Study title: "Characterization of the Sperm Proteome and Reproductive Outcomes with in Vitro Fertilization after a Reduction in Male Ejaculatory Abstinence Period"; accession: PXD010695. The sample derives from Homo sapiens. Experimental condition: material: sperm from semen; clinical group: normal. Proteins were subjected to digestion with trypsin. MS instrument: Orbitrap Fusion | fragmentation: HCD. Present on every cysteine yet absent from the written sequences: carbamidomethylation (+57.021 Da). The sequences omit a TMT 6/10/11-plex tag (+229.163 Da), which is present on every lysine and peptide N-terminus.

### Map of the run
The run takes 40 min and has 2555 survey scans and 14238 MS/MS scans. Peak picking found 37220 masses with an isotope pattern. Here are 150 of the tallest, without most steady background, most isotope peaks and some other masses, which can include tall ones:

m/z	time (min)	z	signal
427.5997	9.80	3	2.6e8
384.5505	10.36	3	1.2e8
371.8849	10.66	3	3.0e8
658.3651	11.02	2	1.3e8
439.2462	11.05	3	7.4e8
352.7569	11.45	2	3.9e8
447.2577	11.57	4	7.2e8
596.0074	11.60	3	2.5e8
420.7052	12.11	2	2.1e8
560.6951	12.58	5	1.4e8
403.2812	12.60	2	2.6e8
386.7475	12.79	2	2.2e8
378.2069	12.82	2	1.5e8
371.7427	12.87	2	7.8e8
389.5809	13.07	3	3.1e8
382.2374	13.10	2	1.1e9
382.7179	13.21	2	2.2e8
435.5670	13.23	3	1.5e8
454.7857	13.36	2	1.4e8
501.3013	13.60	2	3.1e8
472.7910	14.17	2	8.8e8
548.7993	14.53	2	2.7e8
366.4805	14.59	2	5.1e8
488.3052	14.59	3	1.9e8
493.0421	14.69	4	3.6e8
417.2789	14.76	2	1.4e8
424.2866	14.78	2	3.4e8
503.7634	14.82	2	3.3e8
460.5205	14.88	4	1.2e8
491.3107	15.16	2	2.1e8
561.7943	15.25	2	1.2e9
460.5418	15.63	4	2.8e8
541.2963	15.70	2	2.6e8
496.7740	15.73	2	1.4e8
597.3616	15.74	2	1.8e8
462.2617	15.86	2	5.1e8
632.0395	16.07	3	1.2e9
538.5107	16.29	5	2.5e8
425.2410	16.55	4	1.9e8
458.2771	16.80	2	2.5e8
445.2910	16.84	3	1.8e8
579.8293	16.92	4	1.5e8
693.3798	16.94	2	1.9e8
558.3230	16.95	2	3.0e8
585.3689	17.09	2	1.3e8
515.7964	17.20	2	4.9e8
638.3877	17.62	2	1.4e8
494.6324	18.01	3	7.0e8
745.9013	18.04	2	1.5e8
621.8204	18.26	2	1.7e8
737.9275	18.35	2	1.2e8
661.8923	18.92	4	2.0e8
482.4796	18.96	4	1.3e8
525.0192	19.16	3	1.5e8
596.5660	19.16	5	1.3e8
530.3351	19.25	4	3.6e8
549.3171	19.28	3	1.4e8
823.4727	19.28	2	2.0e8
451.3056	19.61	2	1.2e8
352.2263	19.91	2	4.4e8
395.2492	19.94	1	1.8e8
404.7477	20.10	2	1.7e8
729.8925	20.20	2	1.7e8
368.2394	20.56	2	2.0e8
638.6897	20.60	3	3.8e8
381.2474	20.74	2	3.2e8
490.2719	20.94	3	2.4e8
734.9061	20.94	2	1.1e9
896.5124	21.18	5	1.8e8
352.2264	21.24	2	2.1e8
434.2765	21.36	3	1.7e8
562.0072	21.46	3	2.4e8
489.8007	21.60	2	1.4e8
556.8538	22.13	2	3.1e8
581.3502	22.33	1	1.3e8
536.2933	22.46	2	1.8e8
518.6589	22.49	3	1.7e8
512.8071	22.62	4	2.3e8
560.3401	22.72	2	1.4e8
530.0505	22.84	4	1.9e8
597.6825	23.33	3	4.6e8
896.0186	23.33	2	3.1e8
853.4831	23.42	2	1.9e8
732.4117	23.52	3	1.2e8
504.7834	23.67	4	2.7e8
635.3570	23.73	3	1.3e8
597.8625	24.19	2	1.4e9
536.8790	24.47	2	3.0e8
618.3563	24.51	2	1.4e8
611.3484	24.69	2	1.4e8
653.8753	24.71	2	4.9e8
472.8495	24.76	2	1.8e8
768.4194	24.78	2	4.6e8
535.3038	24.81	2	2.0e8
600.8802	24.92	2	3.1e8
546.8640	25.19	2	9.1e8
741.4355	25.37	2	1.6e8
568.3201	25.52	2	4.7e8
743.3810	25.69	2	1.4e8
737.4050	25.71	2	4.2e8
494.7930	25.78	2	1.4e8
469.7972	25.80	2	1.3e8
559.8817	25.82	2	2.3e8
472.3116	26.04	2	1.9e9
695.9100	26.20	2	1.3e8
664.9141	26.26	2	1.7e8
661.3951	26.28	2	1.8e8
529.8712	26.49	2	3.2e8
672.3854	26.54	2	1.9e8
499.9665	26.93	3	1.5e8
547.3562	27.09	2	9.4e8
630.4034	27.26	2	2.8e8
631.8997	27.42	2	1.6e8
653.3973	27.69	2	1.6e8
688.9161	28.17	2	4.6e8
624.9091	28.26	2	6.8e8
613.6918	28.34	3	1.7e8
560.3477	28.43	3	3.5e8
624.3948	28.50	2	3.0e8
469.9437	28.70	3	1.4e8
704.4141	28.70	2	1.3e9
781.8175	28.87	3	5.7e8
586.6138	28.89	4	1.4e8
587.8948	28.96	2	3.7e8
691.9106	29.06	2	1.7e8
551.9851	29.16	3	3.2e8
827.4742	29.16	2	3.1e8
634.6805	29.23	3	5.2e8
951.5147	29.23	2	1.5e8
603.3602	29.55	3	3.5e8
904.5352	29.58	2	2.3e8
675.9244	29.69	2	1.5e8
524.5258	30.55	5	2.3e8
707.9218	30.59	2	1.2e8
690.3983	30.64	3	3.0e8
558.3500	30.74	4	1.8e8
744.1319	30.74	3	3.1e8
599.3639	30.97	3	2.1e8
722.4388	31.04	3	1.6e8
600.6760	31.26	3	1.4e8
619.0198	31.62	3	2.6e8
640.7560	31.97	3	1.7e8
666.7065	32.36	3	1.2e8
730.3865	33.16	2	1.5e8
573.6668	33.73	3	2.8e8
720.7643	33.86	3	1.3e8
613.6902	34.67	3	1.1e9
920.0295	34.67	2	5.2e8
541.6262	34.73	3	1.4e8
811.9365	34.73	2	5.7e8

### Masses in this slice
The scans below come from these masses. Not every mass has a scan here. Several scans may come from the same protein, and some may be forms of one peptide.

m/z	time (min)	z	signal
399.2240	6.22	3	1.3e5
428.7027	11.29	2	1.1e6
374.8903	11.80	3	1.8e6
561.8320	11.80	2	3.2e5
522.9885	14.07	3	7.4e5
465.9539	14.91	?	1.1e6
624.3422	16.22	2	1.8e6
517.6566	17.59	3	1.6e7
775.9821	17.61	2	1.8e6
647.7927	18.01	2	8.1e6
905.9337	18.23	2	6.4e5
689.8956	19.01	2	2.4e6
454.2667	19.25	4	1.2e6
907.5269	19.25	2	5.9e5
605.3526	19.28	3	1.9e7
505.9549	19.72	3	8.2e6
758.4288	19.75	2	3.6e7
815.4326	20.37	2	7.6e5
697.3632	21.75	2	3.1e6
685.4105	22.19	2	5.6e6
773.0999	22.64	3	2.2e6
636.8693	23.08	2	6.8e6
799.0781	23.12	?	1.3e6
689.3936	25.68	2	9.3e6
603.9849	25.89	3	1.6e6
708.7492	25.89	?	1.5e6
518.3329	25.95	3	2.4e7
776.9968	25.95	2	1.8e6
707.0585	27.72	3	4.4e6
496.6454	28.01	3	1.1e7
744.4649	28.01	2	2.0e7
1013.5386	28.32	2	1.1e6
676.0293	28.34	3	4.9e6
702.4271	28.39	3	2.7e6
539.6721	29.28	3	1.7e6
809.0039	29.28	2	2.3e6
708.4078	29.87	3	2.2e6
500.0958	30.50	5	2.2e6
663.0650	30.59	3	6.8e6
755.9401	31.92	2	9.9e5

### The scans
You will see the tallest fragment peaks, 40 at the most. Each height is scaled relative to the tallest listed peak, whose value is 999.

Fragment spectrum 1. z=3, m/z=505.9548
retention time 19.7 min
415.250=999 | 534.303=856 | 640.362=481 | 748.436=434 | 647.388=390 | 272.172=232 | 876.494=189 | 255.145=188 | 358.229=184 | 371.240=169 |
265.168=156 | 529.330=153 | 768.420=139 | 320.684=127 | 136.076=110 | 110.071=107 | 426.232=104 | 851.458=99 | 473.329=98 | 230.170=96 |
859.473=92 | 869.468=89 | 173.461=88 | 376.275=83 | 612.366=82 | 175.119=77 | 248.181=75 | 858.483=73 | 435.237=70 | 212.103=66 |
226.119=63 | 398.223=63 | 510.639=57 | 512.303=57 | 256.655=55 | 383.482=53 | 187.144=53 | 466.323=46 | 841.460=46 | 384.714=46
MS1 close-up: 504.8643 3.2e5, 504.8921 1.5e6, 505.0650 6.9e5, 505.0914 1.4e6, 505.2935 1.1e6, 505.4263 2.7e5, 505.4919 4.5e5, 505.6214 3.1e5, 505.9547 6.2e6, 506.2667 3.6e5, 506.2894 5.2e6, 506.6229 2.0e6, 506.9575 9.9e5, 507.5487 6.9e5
Assignments:
| m/z | ion |
|---|---|
| 175.119 | y1 |
| 272.172 | y2 |
| 371.240 | y3 |
| 534.303 | y4 |
| 647.388 | y5 |
| 748.436 | y6 |
| 876.494 | y7 |
| 358.229 | b1 |
| 415.250 | b2 |
| 512.303 | b3 |
| 640.362 | b4 |
| 768.420 | b5 |
| 869.468 | b6 |
| 255.145 | y2-NH3 |
| 858.483 | y7-H2O |
| 859.473 | y7-NH3 |
| 398.223 | b2-NH3 |
| 851.458 | b6-H2O |
| 612.366 | a4 |
| 226.119 | internal PQ |
| 136.076 | imm(Y) |
| 230.170 | tag ion |
What it could be:
1. QGPQQTLYVPR (99%)
Source protein: Beta-galactosidase-1-like protein (GLB1L, Q6UWU2)

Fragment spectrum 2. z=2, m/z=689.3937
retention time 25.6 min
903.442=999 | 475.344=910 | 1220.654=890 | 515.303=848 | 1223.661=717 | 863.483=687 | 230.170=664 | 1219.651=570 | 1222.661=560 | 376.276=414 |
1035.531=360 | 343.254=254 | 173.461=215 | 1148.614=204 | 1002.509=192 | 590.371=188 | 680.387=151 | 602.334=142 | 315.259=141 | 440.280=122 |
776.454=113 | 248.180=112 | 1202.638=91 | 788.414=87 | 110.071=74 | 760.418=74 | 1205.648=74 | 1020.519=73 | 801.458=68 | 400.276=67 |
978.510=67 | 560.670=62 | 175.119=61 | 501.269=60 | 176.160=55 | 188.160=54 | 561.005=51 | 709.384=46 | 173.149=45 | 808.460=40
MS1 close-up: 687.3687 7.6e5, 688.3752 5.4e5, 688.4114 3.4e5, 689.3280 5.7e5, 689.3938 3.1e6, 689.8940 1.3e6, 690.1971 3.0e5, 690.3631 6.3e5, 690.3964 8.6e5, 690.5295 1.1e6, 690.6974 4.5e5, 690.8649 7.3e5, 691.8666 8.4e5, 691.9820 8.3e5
Assignments:
| m/z | ion |
|---|---|
| 376.276 | y1 |
| 475.344 | y2 |
| 590.371 | y3 |
| 776.454 | y4 |
| 863.483 | y5 |
| 978.510 | y6 |
| 1035.531 | y7 |
| 343.254 | b1 |
| 400.276 | b2 |
| 515.303 | b3 |
| 602.334 | b4 |
| 788.414 | b5 |
| 903.442 | b6 |
| 1002.509 | b7 |
| 315.259 | a1 |
| 760.418 | a5 |
| 680.387 | p-H2O++ |
| 230.170 | tag ion |
What it could be:
1. LGDSWDVK (99%)
Source protein: Pancreatic adenocarcinoma up-regulated factor (ZG16B, Q96DA0)

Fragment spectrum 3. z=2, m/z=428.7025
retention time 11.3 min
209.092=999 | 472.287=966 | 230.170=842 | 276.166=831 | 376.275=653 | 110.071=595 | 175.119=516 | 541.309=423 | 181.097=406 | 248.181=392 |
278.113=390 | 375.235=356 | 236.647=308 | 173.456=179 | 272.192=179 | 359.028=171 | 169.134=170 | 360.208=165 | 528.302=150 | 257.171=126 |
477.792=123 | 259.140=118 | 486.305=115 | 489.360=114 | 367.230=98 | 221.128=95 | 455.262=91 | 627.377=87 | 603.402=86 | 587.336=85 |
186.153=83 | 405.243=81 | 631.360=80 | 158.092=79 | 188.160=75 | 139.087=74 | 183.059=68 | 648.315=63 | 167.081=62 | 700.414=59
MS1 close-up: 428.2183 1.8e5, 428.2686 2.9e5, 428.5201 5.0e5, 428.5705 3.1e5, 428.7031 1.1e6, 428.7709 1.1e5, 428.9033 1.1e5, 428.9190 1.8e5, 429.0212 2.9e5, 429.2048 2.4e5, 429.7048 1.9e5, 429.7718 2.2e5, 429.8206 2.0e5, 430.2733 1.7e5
Assignments: no ion series assigned
What it could be: no peptide assigned

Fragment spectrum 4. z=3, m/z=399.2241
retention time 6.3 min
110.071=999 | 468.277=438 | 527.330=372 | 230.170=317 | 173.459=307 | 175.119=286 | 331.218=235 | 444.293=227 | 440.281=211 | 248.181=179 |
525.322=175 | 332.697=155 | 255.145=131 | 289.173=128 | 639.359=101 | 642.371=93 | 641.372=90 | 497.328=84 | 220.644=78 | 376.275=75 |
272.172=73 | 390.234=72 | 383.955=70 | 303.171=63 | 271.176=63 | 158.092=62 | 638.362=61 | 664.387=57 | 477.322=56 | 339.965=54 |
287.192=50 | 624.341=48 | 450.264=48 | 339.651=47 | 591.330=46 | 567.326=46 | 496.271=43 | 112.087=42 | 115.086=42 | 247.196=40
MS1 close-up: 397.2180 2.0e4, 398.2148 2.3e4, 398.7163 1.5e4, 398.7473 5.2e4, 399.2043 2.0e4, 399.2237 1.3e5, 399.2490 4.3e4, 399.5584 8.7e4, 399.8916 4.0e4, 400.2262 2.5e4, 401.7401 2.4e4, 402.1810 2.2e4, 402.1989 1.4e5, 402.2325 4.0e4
Assignments:
| m/z | ion |
|---|---|
| 175.119 | y1 |
| 444.293 | y4 |
| 591.330 | y5 |
| 331.218 | b1 |
| 468.277 | b2 |
| 303.171 | b3++ |
| 158.092 | y1-NH3 |
| 271.176 | y2-NH3 |
| 527.330 | y5-CH4SO |
| 664.387 | y6-CH4SO |
| 450.264 | b2-H2O |
| 440.281 | a2 |
| 110.071 | imm(H) |
| 112.087 | imm(R-NH3) |
| 230.170 | tag ion |
What it could be:
1. THHM(ox)GVIR (98%)
Source protein: Iron-sulfur cluster assembly factor IBA57, mitochondrial (IBA57, Q5T440)

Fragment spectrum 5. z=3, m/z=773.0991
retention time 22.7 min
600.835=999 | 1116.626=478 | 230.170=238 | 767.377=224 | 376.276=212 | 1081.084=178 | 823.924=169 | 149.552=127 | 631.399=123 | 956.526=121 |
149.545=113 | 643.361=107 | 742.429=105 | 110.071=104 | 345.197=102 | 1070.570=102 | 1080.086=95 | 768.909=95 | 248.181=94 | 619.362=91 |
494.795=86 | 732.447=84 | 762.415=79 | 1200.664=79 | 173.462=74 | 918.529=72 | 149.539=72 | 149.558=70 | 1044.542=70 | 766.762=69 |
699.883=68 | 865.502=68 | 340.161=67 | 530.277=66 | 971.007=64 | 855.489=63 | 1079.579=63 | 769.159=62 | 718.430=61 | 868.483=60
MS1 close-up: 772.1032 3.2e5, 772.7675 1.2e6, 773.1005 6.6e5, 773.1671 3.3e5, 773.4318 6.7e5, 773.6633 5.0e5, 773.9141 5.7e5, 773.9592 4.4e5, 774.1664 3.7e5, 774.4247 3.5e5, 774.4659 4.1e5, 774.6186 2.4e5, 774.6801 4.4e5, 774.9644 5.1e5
Assignments:
| m/z | ion |
|---|---|
| 376.276 | y1 |
| 619.362 | y3 |
| 732.447 | y4 |
| 918.529 | y5 |
| 1116.626 | y7 |
| 494.795 | b5++ |
| 1200.664 | b7 |
| 600.835 | b7++ |
| 699.883 | b9++ |
| 971.007 | b13++ |
| 766.762 | p-H2O+++ |
| 230.170 | tag ion |
What it could be:
1. SAEKNPDPTWLQDK via the M+1 peak (90%)
Source protein: Dynein axonemal heavy chain 12 (DNAH12, Q6ZR08)

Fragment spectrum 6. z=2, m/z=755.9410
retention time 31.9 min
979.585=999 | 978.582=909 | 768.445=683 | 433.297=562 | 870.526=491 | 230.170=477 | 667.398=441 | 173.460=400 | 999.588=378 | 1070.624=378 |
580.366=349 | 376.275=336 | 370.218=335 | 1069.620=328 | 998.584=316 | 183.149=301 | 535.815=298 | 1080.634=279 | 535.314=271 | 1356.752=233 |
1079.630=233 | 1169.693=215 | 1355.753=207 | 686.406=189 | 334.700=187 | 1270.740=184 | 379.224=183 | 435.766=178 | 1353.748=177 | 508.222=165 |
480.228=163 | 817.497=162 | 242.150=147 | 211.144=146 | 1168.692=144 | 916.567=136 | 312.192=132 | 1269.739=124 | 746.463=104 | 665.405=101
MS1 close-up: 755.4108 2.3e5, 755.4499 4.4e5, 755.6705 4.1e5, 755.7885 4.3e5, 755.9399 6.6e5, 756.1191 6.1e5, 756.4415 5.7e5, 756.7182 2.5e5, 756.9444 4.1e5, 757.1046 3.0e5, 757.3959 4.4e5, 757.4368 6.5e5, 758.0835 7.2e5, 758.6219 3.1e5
Assignments:
| m/z | ion |
|---|---|
| 665.405 | b8++ |
| 230.170 | tag ion |
What it could be:
1. GIAQMLEKY (30%)
2. anything else (70%)
Source protein: Casein kinase II subunit beta (CSNK2B, P67870), if the peptide is right

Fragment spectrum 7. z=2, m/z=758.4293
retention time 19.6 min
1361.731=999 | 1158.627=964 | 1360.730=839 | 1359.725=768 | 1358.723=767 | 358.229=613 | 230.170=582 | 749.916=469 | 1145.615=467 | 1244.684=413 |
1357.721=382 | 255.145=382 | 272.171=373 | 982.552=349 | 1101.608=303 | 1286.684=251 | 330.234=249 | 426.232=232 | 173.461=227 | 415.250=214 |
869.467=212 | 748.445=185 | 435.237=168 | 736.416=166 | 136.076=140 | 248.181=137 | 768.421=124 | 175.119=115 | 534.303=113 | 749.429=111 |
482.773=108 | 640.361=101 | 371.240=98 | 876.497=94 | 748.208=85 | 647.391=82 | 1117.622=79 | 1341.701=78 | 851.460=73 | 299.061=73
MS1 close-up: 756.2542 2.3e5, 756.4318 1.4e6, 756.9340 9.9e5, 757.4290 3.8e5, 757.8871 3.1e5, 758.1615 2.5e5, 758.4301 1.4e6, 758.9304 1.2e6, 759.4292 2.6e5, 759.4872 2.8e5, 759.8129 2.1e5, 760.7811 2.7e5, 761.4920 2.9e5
Same neutral mass as scan 1, at another charge and at about the same time. The peaks in common include that scan's b5, b6, y1, y2, y3, y4, y5 and y7.
Assignments:
| m/z | ion |
|---|---|
| 175.119 | y1 |
| 272.171 | y2 |
| 371.240 | y3 |
| 534.303 | y4 |
| 647.391 | y5 |
| 876.497 | y7 |
| 1101.608 | y9 |
| 1158.627 | y10 |
| 358.229 | b1 |
| 415.250 | b2 |
| 640.361 | b4 |
| 768.421 | b5 |
| 869.467 | b6 |
| 982.552 | b7 |
| 1145.615 | b8 |
| 1244.684 | b9 |
| 255.145 | y2-NH3 |
| 851.460 | b6-H2O |
| 330.234 | a1 |
| 1117.622 | a8 |
| 749.429 | p-H2O++ |
| 749.916 | p-NH3++ |
| 136.076 | imm(Y) |
| 230.170 | tag ion |
What it could be:
1. QGPQQTLYVPR (99%)
Source protein: Beta-galactosidase-1-like protein (GLB1L, Q6UWU2)

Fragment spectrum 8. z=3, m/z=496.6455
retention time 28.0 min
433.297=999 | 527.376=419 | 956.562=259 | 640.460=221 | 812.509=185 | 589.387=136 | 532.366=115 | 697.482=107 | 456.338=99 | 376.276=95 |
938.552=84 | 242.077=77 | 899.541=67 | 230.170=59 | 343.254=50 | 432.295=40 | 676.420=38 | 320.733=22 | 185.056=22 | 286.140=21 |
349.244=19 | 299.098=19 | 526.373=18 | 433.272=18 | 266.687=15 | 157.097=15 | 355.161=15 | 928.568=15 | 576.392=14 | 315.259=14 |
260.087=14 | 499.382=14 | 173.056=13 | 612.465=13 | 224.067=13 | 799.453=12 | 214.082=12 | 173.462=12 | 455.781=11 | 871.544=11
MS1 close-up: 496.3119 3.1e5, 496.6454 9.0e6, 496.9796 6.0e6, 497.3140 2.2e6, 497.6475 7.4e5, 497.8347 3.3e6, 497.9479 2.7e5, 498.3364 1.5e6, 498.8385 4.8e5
Assignments:
| m/z | ion |
|---|---|
| 376.276 | y1 |
| 433.297 | y2 |
| 532.366 | y3 |
| 266.687 | y3++ |
| 589.387 | y4 |
| 676.420 | y5 |
| 343.254 | b1 |
| 456.338 | b2 |
| 527.376 | b3 |
| 640.460 | b4 |
| 697.482 | b5 |
| 812.509 | b6 |
| 899.541 | b7 |
| 956.562 | b8 |
| 938.552 | b8-H2O |
| 315.259 | a1 |
| 499.382 | a3 |
| 612.465 | a4 |
| 871.544 | a7 |
| 928.568 | a8 |
| 157.097 | internal GV |
| 173.056 | internal GD |
| 242.077 | internal GDS-H2O |
| 260.087 | internal GDS |
| 286.140 | internal LGD |
| 230.170 | tag ion |
What it could be:
1. LLALGDSGVGK (99%)
Source protein: Ras-related protein Rab-27B (RAB27B, O00194)

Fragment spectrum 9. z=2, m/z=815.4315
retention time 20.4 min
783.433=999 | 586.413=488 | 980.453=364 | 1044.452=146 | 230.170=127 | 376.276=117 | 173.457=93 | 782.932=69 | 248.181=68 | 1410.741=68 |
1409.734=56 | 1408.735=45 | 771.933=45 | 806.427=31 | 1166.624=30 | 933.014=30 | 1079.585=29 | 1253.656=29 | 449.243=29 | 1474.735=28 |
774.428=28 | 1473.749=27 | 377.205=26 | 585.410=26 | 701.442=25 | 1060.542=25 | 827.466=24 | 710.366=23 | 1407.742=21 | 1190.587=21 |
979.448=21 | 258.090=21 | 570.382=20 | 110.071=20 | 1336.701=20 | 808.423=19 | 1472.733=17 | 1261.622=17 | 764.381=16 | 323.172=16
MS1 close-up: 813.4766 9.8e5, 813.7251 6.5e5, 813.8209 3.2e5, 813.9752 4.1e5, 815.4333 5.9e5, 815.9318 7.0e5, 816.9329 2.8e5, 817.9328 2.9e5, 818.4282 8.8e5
Assignments:
| m/z | ion |
|---|---|
| 376.276 | y1 |
| 586.413 | y3 |
| 701.442 | y4 |
| 1079.585 | y8 |
| 1166.624 | y9 |
| 1253.656 | y10 |
| 377.205 | b1 |
| 1044.452 | b8 |
| 764.381 | b6-CH4SO |
| 980.453 | b8-CH4SO |
| 1190.587 | b10-CH4SO |
| 783.433 | p-CH4SO++ |
| 806.427 | p-H2O++ |
| 230.170 | tag ion |
What it could be:
1. M(ox)SSGGYTDPLK (99%)
Source protein: Stabilizer of axonemal microtubules 4 (SAXO4, Q7Z5V6)

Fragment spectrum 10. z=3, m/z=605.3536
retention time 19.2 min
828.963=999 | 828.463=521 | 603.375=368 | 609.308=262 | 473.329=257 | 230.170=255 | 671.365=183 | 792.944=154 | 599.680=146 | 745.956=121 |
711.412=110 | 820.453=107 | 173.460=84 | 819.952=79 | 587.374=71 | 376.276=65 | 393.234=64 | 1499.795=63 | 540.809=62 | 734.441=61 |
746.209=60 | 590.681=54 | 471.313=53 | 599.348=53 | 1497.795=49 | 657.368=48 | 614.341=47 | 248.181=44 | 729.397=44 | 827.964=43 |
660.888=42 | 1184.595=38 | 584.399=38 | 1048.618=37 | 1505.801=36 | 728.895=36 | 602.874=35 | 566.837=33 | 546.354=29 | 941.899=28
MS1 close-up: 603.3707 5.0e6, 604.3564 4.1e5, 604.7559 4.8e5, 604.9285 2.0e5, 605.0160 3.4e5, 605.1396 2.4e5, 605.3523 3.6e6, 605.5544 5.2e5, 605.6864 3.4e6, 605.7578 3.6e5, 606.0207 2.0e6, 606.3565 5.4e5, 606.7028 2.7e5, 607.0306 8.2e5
Assignments:
| m/z | ion |
|---|---|
| 376.276 | y1 |
| 473.329 | y2 |
| 587.374 | y3 |
| 734.441 | y4 |
| 546.354 | y5++ |
| 603.375 | y6++ |
| 660.888 | y7++ |
| 711.412 | y8++ |
| 393.234 | b1 |
| 609.308 | b3 |
| 540.809 | b5++ |
| 614.341 | b6++ |
| 671.365 | b7++ |
| 599.348 | p-H2O+++ |
| 599.680 | p-NH3+++ |
| 230.170 | tag ion |
What it could be:
1. YTDNKFNPK (99%)
Source protein: Ras-related protein Rab-27B (RAB27B, O00194)

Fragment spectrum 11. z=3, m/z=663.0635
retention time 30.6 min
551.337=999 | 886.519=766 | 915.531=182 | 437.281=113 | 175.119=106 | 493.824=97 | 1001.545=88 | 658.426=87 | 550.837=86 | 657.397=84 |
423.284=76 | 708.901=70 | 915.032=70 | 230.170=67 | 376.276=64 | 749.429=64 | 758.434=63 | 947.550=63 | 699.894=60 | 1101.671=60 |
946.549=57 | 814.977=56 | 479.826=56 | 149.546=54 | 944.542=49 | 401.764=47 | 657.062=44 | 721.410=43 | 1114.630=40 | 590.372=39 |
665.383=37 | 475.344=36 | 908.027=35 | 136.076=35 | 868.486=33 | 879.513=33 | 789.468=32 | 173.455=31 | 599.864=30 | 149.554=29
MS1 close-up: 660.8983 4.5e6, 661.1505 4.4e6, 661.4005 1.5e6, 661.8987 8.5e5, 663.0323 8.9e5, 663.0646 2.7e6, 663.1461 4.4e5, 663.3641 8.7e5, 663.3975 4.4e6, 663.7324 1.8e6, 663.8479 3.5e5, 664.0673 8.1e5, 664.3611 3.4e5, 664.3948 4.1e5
Assignments:
| m/z | ion |
|---|---|
| 175.119 | y1 |
| 658.426 | y6 |
| 789.468 | y7 |
| 886.519 | y8 |
| 1001.545 | y9 |
| 1114.630 | y10 |
| 401.764 | b3++ |
| 437.281 | b4++ |
| 493.824 | b5++ |
| 1101.671 | b6 |
| 551.337 | b6++ |
| 599.864 | b7++ |
| 665.383 | b8++ |
| 708.901 | b9++ |
| 758.434 | b10++ |
| 814.977 | b11++ |
| 699.894 | b9-H2O++ |
| 749.429 | b10-H2O++ |
| 657.062 | p-H2O+++ |
| 230.170 | tag ion |
| 657.397 | p-H2O+++ M+1 |
What it could be:
1. TKNALDPMSVLLAR (99%)
Source protein: Lysosomal Pro-X carboxypeptidase (PRCP, P42785)

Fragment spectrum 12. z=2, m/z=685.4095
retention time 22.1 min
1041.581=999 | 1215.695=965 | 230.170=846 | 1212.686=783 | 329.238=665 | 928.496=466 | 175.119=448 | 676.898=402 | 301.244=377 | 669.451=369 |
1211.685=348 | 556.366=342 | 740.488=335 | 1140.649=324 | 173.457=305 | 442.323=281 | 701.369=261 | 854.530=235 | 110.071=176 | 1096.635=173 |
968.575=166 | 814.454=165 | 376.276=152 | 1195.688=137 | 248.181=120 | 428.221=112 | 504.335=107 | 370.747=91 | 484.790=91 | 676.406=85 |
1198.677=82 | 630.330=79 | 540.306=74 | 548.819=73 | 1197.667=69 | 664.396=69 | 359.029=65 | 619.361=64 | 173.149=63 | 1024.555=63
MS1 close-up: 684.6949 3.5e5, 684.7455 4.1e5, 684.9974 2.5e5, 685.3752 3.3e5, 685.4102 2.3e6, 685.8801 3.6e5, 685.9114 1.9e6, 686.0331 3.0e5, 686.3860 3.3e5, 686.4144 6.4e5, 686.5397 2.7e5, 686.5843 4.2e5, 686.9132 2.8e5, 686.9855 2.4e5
Assignments:
| m/z | ion |
|---|---|
| 175.119 | y1 |
| 630.330 | y5 |
| 701.369 | y6 |
| 814.454 | y7 |
| 928.496 | y8 |
| 1041.581 | y9 |
| 329.238 | b1 |
| 442.323 | b2 |
| 556.366 | b3 |
| 669.451 | b4 |
| 740.488 | b5 |
| 854.530 | b6 |
| 968.575 | b7 |
| 1096.635 | b8 |
| 1024.555 | y9-NH3 |
| 301.244 | a1 |
| 676.406 | p-H2O++ |
| 676.898 | p-NH3++ |
| 230.170 | tag ion |
What it could be:
1. VLNLANNQVR (99%)
Source protein: Dynein regulatory complex subunit 5 (TCTE1, Q5JU00)

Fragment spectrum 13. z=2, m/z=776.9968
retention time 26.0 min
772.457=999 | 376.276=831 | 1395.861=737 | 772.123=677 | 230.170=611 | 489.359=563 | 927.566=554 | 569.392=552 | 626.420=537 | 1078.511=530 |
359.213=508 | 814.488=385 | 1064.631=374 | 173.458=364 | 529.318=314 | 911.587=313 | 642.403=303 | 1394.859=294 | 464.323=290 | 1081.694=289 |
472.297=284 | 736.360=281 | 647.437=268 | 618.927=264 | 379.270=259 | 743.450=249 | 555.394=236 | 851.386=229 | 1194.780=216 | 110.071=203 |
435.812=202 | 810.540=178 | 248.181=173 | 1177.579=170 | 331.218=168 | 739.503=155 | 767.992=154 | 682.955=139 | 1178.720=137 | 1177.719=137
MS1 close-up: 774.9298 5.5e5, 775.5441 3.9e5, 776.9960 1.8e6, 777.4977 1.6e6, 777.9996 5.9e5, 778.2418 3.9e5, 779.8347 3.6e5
Assignments:
| m/z | ion |
|---|---|
| 376.276 | y1 |
| 489.359 | y2 |
| 626.420 | y3 |
| 739.503 | y4 |
| 810.540 | y5 |
| 911.587 | y6 |
| 1081.694 | y8 |
| 1194.780 | y9 |
| 359.213 | b1 |
| 472.297 | b2 |
| 529.318 | b3 |
| 642.403 | b4 |
| 743.450 | b5 |
| 814.488 | b6 |
| 927.566 | b7 |
| 1064.631 | b8 |
| 1177.719 | b9 |
| 331.218 | a1 |
| 767.992 | p-H2O++ |
| 110.071 | imm(H) |
| 230.170 | tag ion |
| 1178.720 | b9 M+1 |
What it could be:
1. ELGITALHIK (99%)
Source protein: Small ribosomal subunit protein uS11 (RPS14, P62263)

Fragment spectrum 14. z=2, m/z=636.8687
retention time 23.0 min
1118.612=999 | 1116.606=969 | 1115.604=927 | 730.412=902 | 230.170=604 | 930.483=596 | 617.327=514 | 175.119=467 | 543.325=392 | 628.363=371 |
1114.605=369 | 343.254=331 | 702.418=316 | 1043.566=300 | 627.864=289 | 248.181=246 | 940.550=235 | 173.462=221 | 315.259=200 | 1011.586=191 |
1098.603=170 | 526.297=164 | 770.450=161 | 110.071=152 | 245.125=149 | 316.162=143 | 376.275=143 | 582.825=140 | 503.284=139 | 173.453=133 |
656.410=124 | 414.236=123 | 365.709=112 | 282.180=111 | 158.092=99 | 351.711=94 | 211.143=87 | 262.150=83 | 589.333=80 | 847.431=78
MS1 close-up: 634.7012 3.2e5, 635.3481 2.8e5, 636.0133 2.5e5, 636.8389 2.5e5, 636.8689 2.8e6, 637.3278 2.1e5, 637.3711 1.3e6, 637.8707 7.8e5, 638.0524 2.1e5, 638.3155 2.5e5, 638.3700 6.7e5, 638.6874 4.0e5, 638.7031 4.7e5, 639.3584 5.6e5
Assignments:
| m/z | ion |
|---|---|
| 175.119 | y1 |
| 262.150 | y2 |
| 543.325 | y5 |
| 656.410 | y6 |
| 770.450 | y7 |
| 930.483 | y8 |
| 343.254 | b1 |
| 503.284 | b2 |
| 617.327 | b3 |
| 730.412 | b4 |
| 940.550 | b6 |
| 1011.586 | b7 |
| 158.092 | y1-NH3 |
| 245.125 | y2-NH3 |
| 316.162 | y3-NH3 |
| 526.297 | y5-NH3 |
| 315.259 | a1 |
| 589.333 | a3 |
| 702.418 | a4 |
| 627.864 | p-H2O++ |
| 211.143 | internal IP |
| 282.180 | internal PLA |
| 230.170 | tag ion |
| 628.363 | p-H2O++ M+1 |
What it could be:
1. LCNIPLASR (99%)
Source protein: Zinc finger protein-like 1 (ZFPL1, O95159)

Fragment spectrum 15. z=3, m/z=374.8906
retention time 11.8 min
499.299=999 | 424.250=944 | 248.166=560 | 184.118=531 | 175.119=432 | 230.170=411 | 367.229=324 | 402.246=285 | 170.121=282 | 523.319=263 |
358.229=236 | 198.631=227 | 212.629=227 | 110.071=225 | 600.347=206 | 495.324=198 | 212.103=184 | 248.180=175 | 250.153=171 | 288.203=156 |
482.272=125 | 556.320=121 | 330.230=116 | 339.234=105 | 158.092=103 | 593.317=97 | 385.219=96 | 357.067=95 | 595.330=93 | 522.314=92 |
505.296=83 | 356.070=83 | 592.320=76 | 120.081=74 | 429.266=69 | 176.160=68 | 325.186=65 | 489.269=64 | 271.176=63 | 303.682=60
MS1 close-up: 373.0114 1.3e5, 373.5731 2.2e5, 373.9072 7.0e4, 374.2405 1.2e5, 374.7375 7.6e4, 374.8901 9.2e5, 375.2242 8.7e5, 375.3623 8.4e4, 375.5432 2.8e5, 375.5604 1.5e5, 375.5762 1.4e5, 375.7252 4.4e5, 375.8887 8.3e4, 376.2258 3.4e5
Assignments:
| m/z | ion |
|---|---|
| 175.119 | y1 |
| 288.203 | y2 |
| 402.246 | y3 |
| 499.299 | y4 |
| 250.153 | y4++ |
| 600.347 | y5 |
| 367.229 | b1 |
| 184.118 | b1++ |
| 424.250 | b2 |
| 212.629 | b2++ |
| 523.319 | b3 |
| 158.092 | y1-NH3 |
| 271.176 | y2-NH3 |
| 385.219 | y3-NH3 |
| 482.272 | y4-NH3 |
| 303.682 | b4-H2O++ |
| 339.234 | a1 |
| 495.324 | a3 |
| 212.103 | internal PN |
| 325.186 | internal PNL |
| 110.071 | imm(H) |
| 230.170 | tag ion |
What it could be:
1. HGVTPNLR (99%)
Source protein: Kynurenine formamidase (AFMID, Q63HM1)

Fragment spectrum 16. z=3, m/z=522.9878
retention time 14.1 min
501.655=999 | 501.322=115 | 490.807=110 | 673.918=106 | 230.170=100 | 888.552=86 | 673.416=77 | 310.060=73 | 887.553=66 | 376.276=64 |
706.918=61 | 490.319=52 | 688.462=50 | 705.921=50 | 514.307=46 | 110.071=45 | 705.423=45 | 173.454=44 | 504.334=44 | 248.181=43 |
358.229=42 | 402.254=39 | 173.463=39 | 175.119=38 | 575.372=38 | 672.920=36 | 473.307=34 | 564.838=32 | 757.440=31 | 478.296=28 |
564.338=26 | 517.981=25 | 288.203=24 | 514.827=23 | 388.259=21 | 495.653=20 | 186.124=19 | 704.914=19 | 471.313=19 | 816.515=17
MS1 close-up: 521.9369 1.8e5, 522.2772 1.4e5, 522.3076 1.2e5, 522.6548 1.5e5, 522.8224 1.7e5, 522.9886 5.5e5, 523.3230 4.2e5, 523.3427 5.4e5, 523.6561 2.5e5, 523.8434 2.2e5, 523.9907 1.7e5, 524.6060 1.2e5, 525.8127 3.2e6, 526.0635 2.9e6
Assignments:
| m/z | ion |
|---|---|
| 376.276 | y1 |
| 504.334 | y2 |
| 402.254 | b3++ |
| 501.655 | p-CH4SO+++ |
| 230.170 | tag ion |
What it could be:
1. KSEM(ox)LQK (65%)
2. KTSSSQGGK (15%)
3. anything else (20%)
Source protein: FMR1 neighbor protein (FMR1NB, Q8N0W7), if the peptide is right

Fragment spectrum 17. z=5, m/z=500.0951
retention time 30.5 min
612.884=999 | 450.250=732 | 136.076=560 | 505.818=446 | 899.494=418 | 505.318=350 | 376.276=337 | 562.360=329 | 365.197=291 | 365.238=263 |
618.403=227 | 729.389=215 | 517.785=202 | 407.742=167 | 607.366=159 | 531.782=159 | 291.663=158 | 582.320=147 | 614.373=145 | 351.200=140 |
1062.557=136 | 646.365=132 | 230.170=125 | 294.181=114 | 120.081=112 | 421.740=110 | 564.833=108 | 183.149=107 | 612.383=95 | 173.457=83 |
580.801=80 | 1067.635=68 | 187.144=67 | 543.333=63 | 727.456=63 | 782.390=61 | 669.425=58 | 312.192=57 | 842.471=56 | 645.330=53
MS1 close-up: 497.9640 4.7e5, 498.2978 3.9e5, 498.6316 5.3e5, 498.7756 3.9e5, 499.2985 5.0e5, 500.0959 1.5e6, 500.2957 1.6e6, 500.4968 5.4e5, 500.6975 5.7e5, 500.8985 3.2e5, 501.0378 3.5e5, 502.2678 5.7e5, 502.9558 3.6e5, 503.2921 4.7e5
Assignments: no ion series assigned
What it could be: unidentified

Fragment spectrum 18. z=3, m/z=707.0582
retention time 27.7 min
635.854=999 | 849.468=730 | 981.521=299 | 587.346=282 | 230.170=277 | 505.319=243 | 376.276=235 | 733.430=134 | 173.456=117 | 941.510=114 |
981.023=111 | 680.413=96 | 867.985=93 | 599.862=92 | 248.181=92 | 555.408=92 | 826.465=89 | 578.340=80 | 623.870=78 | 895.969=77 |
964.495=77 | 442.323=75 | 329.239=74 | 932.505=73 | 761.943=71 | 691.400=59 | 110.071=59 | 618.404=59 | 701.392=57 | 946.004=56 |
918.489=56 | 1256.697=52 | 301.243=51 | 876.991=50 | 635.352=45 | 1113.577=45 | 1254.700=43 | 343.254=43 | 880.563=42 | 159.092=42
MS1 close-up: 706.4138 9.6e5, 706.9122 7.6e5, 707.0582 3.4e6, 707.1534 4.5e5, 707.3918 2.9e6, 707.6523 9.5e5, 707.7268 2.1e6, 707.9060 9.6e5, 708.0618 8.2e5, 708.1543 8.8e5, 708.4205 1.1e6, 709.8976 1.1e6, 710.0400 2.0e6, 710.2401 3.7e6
Assignments:
| m/z | ion |
|---|---|
| 376.276 | y1 |
| 505.319 | y2 |
| 691.400 | y3 |
| 849.468 | y5 |
| 964.495 | y6 |
| 895.969 | y12++ |
| 329.239 | b1 |
| 442.323 | b2 |
| 555.408 | b3 |
| 578.340 | b7++ |
| 635.854 | b8++ |
| 880.563 | b5-NH3 |
| 301.243 | a1 |
| 159.092 | imm(W) |
| 230.170 | tag ion |
What it could be:
1. VIIWREEN(deam)GTWEK (99%)
Source protein: Protein SEC13 homolog (SEC13, P55735)

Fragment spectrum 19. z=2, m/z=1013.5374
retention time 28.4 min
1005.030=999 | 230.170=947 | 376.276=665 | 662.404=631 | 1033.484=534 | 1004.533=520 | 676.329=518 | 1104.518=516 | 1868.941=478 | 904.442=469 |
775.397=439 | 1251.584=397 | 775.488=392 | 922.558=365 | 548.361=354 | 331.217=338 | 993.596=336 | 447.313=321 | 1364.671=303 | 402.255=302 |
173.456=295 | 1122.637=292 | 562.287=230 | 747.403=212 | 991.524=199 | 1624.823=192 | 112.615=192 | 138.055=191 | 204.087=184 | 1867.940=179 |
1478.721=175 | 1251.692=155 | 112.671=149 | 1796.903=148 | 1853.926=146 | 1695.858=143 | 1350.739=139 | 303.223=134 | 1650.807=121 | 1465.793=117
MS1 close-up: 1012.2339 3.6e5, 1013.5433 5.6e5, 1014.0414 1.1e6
Assignments:
| m/z | ion |
|---|---|
| 376.276 | y1 |
| 447.313 | y2 |
| 548.361 | y3 |
| 662.404 | y4 |
| 775.488 | y5 |
| 922.558 | y6 |
| 993.596 | y7 |
| 1122.637 | y8 |
| 1350.739 | y10 |
| 1624.823 | y12 |
| 1695.858 | y13 |
| 331.217 | b1 |
| 402.255 | b2 |
| 562.287 | b3 |
| 676.329 | b4 |
| 775.397 | b5 |
| 904.442 | b6 |
| 1033.484 | b7 |
| 1104.518 | b8 |
| 1251.584 | b9 |
| 1364.671 | b10 |
| 1478.721 | b11 |
| 1650.807 | b13 |
| 303.223 | a1 |
| 747.403 | a5 |
| 1004.533 | p-H2O++ |
| 1005.030 | p-NH3++ |
| 230.170 | tag ion |
What it could be:
1. TACNVEEAFINTAK (99%)
Source protein: Ras-related protein Rab-2B (RAB2B, Q8WUD1)

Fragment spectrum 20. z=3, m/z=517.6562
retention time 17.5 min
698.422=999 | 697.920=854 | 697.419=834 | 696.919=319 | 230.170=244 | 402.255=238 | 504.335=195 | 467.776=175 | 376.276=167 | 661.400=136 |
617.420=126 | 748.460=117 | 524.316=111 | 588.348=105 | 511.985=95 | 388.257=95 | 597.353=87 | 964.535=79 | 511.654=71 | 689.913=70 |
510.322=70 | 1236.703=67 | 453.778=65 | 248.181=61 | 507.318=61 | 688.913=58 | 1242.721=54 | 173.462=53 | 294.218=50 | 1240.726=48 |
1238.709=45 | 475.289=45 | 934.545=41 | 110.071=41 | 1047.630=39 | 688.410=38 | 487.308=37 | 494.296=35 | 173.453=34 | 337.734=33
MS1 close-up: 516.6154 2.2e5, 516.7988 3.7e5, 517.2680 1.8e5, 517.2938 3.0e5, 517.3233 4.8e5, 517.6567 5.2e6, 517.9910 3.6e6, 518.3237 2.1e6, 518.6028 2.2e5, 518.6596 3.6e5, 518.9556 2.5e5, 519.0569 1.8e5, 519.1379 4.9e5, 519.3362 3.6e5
Assignments:
| m/z | ion |
|---|---|
| 376.276 | y1 |
| 504.335 | y2 |
| 617.420 | y3 |
| 748.460 | y4 |
| 964.535 | y6 |
| 294.218 | b1++ |
| 337.734 | b2++ |
| 402.255 | b3++ |
| 934.545 | b4 |
| 467.776 | b4++ |
| 1047.630 | b5 |
| 524.316 | b5++ |
| 588.348 | b6++ |
| 487.308 | y2-NH3 |
| 511.654 | p-H2O+++ |
| 511.985 | p-NH3+++ |
| 230.170 | tag ion |
What it could be:
1. KSEMLQK (99%)
Source protein: FMR1 neighbor protein (FMR1NB, Q8N0W7)

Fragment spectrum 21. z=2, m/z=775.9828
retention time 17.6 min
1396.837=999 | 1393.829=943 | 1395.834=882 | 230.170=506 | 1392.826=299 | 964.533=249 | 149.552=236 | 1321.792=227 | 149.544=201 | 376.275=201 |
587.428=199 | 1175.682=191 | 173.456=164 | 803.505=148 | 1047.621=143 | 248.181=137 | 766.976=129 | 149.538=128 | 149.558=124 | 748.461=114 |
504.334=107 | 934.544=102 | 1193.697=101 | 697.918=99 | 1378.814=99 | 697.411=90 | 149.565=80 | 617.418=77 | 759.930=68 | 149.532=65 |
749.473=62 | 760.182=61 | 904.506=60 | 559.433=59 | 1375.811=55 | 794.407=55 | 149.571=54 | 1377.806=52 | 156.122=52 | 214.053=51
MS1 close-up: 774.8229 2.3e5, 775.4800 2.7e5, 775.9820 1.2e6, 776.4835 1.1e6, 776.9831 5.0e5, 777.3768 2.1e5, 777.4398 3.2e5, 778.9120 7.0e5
Same neutral mass as scan 20, at another charge and at about the same time. The peaks in common include that scan's b4, b5, y1, y2, y3, y4 and y6.
Assignments:
| m/z | ion |
|---|---|
| 376.275 | y1 |
| 504.334 | y2 |
| 617.418 | y3 |
| 748.461 | y4 |
| 964.533 | y6 |
| 587.428 | b1 |
| 803.505 | b3 |
| 934.544 | b4 |
| 1047.621 | b5 |
| 1175.682 | b6 |
| 559.433 | a1 |
| 766.976 | p-H2O++ |
| 230.170 | tag ion |
What it could be:
1. KSEMLQK (99%)
Source protein: FMR1 neighbor protein (FMR1NB, Q8N0W7)

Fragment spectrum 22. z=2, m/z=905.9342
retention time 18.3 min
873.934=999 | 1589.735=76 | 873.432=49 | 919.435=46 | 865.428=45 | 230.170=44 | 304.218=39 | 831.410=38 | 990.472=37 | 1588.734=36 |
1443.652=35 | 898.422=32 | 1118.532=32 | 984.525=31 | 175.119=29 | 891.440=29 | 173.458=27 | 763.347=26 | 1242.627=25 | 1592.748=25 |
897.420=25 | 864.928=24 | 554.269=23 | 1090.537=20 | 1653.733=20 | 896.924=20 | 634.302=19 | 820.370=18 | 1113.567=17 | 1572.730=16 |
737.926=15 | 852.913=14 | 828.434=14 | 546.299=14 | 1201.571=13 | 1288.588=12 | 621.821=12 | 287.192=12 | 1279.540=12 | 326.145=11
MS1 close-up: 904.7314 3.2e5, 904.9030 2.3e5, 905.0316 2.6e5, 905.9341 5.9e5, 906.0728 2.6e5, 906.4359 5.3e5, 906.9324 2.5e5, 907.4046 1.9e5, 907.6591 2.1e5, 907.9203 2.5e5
Assignments:
| m/z | ion |
|---|---|
| 175.119 | y1 |
| 546.299 | y5 |
| 287.192 | b1 |
| 634.302 | b3 |
| 763.347 | b4 |
| 820.370 | b5 |
| 919.435 | b6 |
| 990.472 | b7 |
| 1118.532 | b8 |
| 828.434 | y8-CH4SO |
| 984.525 | y10-CH4SO |
| 1113.567 | y11-CH4SO |
| 1288.588 | y12-H2O |
| 1201.571 | b9-CH4SO |
| 891.440 | a6 |
| 1090.537 | a8 |
| 873.934 | p-CH4SO++ |
| 896.924 | p-H2O++ |
| 897.420 | p-NH3++ |
| 230.170 | tag ion |
What it could be:
1. GW(diox)EEGVAQM(ox)SVGQR (40%)
2. anything else (60%)
Source protein: Peptidyl-prolyl cis-trans isomerase FKBP1A (FKBP1A, P62942), if the peptide is right

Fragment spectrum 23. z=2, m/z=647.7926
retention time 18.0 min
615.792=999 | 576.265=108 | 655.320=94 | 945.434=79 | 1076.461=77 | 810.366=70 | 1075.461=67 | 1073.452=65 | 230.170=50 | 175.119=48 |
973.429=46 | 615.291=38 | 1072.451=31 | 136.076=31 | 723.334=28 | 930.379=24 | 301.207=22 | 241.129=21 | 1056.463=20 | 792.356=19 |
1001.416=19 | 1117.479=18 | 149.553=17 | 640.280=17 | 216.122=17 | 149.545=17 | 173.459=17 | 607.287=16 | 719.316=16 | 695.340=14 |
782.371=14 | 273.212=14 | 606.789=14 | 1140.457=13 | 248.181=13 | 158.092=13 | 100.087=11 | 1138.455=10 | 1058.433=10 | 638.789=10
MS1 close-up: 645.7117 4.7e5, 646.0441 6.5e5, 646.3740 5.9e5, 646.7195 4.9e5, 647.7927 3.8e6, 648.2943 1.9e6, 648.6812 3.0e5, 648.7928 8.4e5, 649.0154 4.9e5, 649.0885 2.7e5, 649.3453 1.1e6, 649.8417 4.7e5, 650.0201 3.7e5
Assignments:
| m/z | ion |
|---|---|
| 175.119 | y1 |
| 719.316 | y5 |
| 301.207 | b1 |
| 576.265 | b3 |
| 723.334 | b4 |
| 810.366 | b5 |
| 973.429 | b6 |
| 158.092 | y1-NH3 |
| 655.320 | y5-CH4SO |
| 930.379 | y7-CH4SO |
| 792.356 | b5-H2O |
| 1056.463 | b7-CH4SO |
| 273.212 | a1 |
| 695.340 | a4 |
| 782.371 | a5 |
| 945.434 | a6 |
| 615.792 | p-CH4SO++ |
| 638.789 | p-H2O++ |
| 136.076 | imm(Y) |
| 230.170 | tag ion |
What it could be:
1. ACDFSYM(ox)R (99%)
Source protein: Beta-galactosidase-1-like protein (GLB1L, Q6UWU2)

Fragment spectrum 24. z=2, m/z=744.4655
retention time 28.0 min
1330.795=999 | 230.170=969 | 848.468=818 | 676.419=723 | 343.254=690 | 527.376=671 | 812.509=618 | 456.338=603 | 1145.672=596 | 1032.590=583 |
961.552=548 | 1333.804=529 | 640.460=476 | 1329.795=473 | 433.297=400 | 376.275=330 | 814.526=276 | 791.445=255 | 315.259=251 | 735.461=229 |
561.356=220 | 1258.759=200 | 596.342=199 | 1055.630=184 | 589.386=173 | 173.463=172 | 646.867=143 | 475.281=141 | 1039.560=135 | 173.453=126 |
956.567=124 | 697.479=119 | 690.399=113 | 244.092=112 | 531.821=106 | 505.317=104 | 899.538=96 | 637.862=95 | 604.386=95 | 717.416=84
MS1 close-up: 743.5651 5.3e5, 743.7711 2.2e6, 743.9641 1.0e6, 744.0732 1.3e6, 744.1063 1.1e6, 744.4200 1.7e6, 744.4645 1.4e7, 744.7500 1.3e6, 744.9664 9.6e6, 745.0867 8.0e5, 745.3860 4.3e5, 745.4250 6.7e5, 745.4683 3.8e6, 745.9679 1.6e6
The same neutral mass as scan 8, at another charge and at about the same time. Recurring here: scan 8's b5, b6, b7, b8, y1, y2, y4 and y5.
Assignments:
| m/z | ion |
|---|---|
| 376.275 | y1 |
| 433.297 | y2 |
| 589.386 | y4 |
| 676.419 | y5 |
| 791.445 | y6 |
| 848.468 | y7 |
| 961.552 | y8 |
| 1032.590 | y9 |
| 1145.672 | y10 |
| 343.254 | b1 |
| 456.338 | b2 |
| 527.376 | b3 |
| 640.460 | b4 |
| 697.479 | b5 |
| 812.509 | b6 |
| 899.538 | b7 |
| 956.567 | b8 |
| 1055.630 | b9 |
| 315.259 | a1 |
| 735.461 | p-H2O++ |
| 230.170 | tag ion |
What it could be:
1. LLALGDSGVGK (99%)
Source protein: Ras-related protein Rab-27B (RAB27B, O00194)

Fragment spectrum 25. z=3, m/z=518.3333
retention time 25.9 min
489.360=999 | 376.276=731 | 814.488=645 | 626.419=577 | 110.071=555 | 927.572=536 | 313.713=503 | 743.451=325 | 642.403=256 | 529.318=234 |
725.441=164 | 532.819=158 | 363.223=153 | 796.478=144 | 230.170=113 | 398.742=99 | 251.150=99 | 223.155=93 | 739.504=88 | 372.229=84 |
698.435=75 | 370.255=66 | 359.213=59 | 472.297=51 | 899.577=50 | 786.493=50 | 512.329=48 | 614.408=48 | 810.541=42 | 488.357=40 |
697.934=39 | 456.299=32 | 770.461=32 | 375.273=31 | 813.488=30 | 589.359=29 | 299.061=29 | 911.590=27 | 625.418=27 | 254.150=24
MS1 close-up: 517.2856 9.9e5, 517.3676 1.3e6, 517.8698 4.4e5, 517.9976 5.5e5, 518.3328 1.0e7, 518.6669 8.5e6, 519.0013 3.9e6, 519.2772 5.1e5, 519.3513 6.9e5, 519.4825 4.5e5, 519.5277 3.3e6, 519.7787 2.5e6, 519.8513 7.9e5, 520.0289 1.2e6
The same neutral mass as scan 13, in a different charge state and at about the same time. The peaks in common include scan 13's b6, b7, y1, y2, y3, y4, y5 and y6.
Assignments:
| m/z | ion |
|---|---|
| 376.276 | y1 |
| 489.360 | y2 |
| 626.419 | y3 |
| 313.713 | y3++ |
| 739.504 | y4 |
| 370.255 | y4++ |
| 810.541 | y5 |
| 911.590 | y6 |
| 456.299 | y6++ |
| 359.213 | b1 |
| 472.297 | b2 |
| 529.318 | b3 |
| 642.403 | b4 |
| 743.451 | b5 |
| 814.488 | b6 |
| 927.572 | b7 |
| 532.819 | b8++ |
| 589.359 | b9++ |
| 725.441 | b5-H2O |
| 796.478 | b6-H2O |
| 614.408 | a4 |
| 786.493 | a6 |
| 899.577 | a7 |
| 512.329 | p-H2O+++ |
| 223.155 | internal LH-CO |
| 251.150 | internal LH |
| 110.071 | imm(H) |
| 230.170 | tag ion |
What it could be:
1. ELGITALHIK (99%)
Source protein: Small ribosomal subunit protein uS11 (RPS14, P62263)

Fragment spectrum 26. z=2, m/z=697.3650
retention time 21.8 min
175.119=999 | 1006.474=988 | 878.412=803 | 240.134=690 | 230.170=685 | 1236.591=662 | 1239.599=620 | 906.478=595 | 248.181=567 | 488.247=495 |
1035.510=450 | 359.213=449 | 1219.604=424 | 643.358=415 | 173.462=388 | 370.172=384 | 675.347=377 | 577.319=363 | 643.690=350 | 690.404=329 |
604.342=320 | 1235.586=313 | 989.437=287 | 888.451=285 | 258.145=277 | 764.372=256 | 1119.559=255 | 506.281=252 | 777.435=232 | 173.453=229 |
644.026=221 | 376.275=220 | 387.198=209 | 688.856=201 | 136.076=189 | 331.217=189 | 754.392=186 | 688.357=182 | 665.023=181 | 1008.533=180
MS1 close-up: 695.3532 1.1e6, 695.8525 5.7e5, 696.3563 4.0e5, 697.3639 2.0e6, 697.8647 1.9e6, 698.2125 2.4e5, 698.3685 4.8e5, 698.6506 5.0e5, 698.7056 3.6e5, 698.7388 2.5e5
Assignments:
| m/z | ion |
|---|---|
| 175.119 | y1 |
| 387.198 | y3 |
| 488.247 | y4 |
| 1035.510 | y9 |
| 359.213 | b1 |
| 506.281 | b2 |
| 577.319 | b3 |
| 690.404 | b4 |
| 777.435 | b5 |
| 906.478 | b6 |
| 1219.604 | b9 |
| 370.172 | y3-NH3 |
| 331.217 | a1 |
| 688.357 | p-H2O++ |
| 230.170 | tag ion |
| 688.856 | p-H2O++ M+1 |
What it could be:
1. EFALSETPDR (99%)
Source protein: Dynein axonemal heavy chain 12 (DNAH12, Q6ZR08)

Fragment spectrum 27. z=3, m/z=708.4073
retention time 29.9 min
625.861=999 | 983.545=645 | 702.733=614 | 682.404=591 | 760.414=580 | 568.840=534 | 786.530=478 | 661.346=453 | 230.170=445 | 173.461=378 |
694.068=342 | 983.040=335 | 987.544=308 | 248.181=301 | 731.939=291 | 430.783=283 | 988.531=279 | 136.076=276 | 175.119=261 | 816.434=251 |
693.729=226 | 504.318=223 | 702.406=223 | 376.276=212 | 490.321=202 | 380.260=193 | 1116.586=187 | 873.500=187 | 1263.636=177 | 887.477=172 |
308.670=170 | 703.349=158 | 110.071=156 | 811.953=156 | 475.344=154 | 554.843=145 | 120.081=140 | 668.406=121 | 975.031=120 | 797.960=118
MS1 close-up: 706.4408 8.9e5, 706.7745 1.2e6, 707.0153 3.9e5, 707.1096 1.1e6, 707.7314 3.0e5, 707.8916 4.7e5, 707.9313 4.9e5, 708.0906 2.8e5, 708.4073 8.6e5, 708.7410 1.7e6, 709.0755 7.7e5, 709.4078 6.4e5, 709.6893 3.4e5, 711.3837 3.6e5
Assignments:
| m/z | ion |
|---|---|
| 175.119 | y1 |
| 661.346 | y5 |
| 760.414 | y6 |
| 873.500 | y7 |
| 987.544 | y8 |
| 1116.586 | y9 |
| 380.260 | b3++ |
| 430.783 | b4++ |
| 504.318 | b5++ |
| 568.840 | b6++ |
| 625.861 | b7++ |
| 682.404 | b8++ |
| 731.939 | b9++ |
| 811.953 | b10++ |
| 702.406 | p-H2O+++ |
| 702.733 | p-NH3+++ |
| 120.081 | imm(F) |
| 230.170 | tag ion |
What it could be:
1. KTATFENIVCVLNR (99%)
Source protein: TNF receptor-associated factor 2 (TRAF2, Q12933)

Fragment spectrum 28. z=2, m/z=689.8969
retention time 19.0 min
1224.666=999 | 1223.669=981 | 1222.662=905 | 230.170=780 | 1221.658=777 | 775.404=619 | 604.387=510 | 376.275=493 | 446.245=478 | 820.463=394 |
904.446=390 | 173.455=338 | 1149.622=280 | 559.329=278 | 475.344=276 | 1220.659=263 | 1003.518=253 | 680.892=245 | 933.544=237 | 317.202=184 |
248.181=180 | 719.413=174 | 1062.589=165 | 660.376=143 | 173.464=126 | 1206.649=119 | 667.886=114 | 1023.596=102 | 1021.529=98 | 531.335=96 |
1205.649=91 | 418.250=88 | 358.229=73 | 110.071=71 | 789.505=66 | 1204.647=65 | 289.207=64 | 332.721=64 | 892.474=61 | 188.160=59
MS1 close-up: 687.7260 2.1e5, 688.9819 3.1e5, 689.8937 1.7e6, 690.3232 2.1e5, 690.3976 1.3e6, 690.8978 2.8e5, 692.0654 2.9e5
Assignments:
| m/z | ion |
|---|---|
| 376.275 | y1 |
| 475.344 | y2 |
| 604.387 | y3 |
| 719.413 | y4 |
| 820.463 | y5 |
| 933.544 | y6 |
| 1062.589 | y7 |
| 317.202 | b1 |
| 446.245 | b2 |
| 559.329 | b3 |
| 660.376 | b4 |
| 775.404 | b5 |
| 904.446 | b6 |
| 1003.518 | b7 |
| 289.207 | a1 |
| 418.250 | a2 |
| 531.335 | a3 |
| 680.892 | p-H2O++ |
| 230.170 | tag ion |
What it could be:
1. SEITDEVK (99%)
Source protein: Cilia- and flagella-associated protein 206 (CFAP206, Q8IYR0)

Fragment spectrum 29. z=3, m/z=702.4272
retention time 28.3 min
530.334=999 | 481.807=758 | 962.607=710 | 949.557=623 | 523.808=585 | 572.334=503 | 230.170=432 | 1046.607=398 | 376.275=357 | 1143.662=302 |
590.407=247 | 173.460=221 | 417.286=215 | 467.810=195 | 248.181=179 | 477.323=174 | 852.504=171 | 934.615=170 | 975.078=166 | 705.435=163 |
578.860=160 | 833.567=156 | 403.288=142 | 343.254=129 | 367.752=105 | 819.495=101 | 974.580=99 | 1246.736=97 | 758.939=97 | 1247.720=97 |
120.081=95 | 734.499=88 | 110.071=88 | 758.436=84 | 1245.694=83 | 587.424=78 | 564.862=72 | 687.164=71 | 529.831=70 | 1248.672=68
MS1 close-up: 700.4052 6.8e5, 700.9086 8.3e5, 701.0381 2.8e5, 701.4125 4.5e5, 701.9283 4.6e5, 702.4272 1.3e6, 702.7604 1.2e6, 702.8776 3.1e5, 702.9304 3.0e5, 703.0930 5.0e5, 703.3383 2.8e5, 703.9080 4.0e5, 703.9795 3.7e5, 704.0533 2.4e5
Assignments:
| m/z | ion |
|---|---|
| 376.275 | y1 |
| 477.323 | y2 |
| 590.407 | y3 |
| 705.435 | y4 |
| 852.504 | y5 |
| 949.557 | y6 |
| 1046.607 | y7 |
| 523.808 | y7++ |
| 1143.662 | y8 |
| 572.334 | y8++ |
| 587.424 | b1 |
| 734.499 | b2 |
| 367.752 | b2++ |
| 833.567 | b3 |
| 417.286 | b3++ |
| 962.607 | b4 |
| 481.807 | b4++ |
| 530.334 | b5++ |
| 578.860 | b6++ |
| 758.436 | b9++ |
| 934.615 | a4 |
| 120.081 | imm(F) |
| 230.170 | tag ion |
| 758.939 | b9++ M+1 |
What it could be:
1. KFVEPPPFDLTK (99%)
Source protein: Dynein axonemal heavy chain 12 (DNAH12, Q6ZR08)

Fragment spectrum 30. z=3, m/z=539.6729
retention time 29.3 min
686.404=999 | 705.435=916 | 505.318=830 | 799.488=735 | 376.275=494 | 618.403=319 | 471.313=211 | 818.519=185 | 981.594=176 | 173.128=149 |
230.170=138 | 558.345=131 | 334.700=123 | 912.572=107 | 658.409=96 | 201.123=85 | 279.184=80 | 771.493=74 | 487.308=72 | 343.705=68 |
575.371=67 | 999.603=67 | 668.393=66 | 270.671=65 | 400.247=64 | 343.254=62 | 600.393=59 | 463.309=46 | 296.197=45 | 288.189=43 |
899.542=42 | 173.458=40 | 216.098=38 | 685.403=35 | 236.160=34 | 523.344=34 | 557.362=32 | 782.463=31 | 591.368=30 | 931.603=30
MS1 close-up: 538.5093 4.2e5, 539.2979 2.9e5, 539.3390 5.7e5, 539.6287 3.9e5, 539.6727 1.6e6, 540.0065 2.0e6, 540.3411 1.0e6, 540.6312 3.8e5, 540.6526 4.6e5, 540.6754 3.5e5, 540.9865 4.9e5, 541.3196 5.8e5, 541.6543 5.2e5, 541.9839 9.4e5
Assignments:
| m/z | ion |
|---|---|
| 376.275 | y1 |
| 505.318 | y2 |
| 618.403 | y3 |
| 705.435 | y4 |
| 818.519 | y5 |
| 931.603 | y6 |
| 343.254 | b1 |
| 471.313 | b2 |
| 558.345 | b3 |
| 686.404 | b4 |
| 799.488 | b5 |
| 912.572 | b6 |
| 999.603 | b7 |
| 487.308 | y2-H2O |
| 600.393 | y3-H2O |
| 668.393 | b4-H2O |
| 782.463 | b5-NH3 |
| 981.594 | b7-H2O |
| 658.409 | a4 |
| 771.493 | a5 |
| 173.128 | internal LS-CO |
| 201.123 | internal LS |
| 216.098 | internal QS |
| 230.170 | tag ion |
What it could be:
1. LQSQLLSLEK (95%)
Source protein: Dynamin-2 (DNM2, P50570) (or a close relative)

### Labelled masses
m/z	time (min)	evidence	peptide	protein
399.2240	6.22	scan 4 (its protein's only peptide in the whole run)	THHM(ox)GVIR	IBA57 (rests on one peptide)
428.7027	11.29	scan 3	not assigned	-
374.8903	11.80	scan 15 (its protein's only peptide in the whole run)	HGVTPNLR	AFMID (rests on one peptide)
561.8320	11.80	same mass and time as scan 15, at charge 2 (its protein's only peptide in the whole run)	HGVTPNLR	AFMID (rests on one peptide)
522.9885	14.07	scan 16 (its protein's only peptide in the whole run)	KSEM(ox)LQK (uncertain)	FMR1NB, if the peptide is right (rests on one peptide)
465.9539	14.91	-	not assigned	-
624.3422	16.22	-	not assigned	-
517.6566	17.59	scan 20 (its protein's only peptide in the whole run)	KSEMLQK	FMR1NB (rests on one peptide)
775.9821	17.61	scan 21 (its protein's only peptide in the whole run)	KSEMLQK	FMR1NB (rests on one peptide)
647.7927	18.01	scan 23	ACDFSYM(ox)R	GLB1L
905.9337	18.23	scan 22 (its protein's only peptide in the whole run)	GW(diox)EEGVAQM(ox)SVGQR (only a guess)	FKBP1A, if the peptide is right (rests on one peptide)
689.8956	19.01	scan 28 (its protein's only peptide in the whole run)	SEITDEVK	CFAP206 (rests on one peptide)
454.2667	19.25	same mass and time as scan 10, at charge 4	YTDNKFNPK	RAB27B
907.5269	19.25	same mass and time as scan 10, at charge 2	YTDNKFNPK	RAB27B
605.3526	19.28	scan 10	YTDNKFNPK	RAB27B
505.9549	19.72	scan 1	QGPQQTLYVPR	GLB1L
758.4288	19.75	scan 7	QGPQQTLYVPR	GLB1L
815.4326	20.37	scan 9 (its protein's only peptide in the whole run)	M(ox)SSGGYTDPLK	SAXO4 (rests on one peptide)
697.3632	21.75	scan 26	EFALSETPDR	DNAH12
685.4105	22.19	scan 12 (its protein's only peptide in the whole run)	VLNLANNQVR	TCTE1 (rests on one peptide)
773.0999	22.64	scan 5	SAEKNPDPTWLQDK via the M+1 peak	DNAH12
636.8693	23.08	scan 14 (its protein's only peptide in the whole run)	LCNIPLASR	ZFPL1 (rests on one peptide)
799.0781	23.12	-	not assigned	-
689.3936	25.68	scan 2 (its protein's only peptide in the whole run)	LGDSWDVK	ZG16B (rests on one peptide)
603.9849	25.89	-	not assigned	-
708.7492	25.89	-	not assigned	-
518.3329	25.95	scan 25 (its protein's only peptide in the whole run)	ELGITALHIK	RPS14 (rests on one peptide)
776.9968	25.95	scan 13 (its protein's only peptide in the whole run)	ELGITALHIK	RPS14 (rests on one peptide)
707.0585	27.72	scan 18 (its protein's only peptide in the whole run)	VIIWREEN(deam)GTWEK	SEC13 (rests on one peptide)
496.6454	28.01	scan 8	LLALGDSGVGK	RAB27B
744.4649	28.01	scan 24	LLALGDSGVGK	RAB27B
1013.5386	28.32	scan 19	TACNVEEAFINTAK	RAB2B
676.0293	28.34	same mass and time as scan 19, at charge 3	TACNVEEAFINTAK	RAB2B
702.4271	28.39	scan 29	KFVEPPPFDLTK	DNAH12
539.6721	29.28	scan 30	LQSQLLSLEK	DNM2 (or a close relative)
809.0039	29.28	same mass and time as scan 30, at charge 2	LQSQLLSLEK	DNM2 (or a close relative)
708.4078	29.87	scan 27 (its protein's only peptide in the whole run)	KTATFENIVCVLNR	TRAF2 (rests on one peptide)
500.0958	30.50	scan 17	not assigned	-
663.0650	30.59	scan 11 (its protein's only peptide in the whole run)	TKNALDPMSVLLAR	PRCP (rests on one peptide)
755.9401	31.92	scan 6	GIAQMLEKY (only a guess)	CSNK2B, if the peptide is right

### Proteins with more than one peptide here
- Scans 1, 7 and 23: 2 peptides of Beta-galactosidase-1-like protein (GLB1L, Q6UWU2). These scans cover residues 192-199 and 580-590 of its 654 residues.
- Scans 5, 26 and 29: 3 peptides of Dynein axonemal heavy chain 12 (DNAH12, Q6ZR08). These scans cover residues 1602-1611, 2379-2392 and 2474-2485 of its 3092 residues.
- Scans 8, 10 and 24: 2 peptides of Ras-related protein Rab-27B (RAB27B, O00194). These scans cover residues 12-22 and 29-37 of its 218 residues.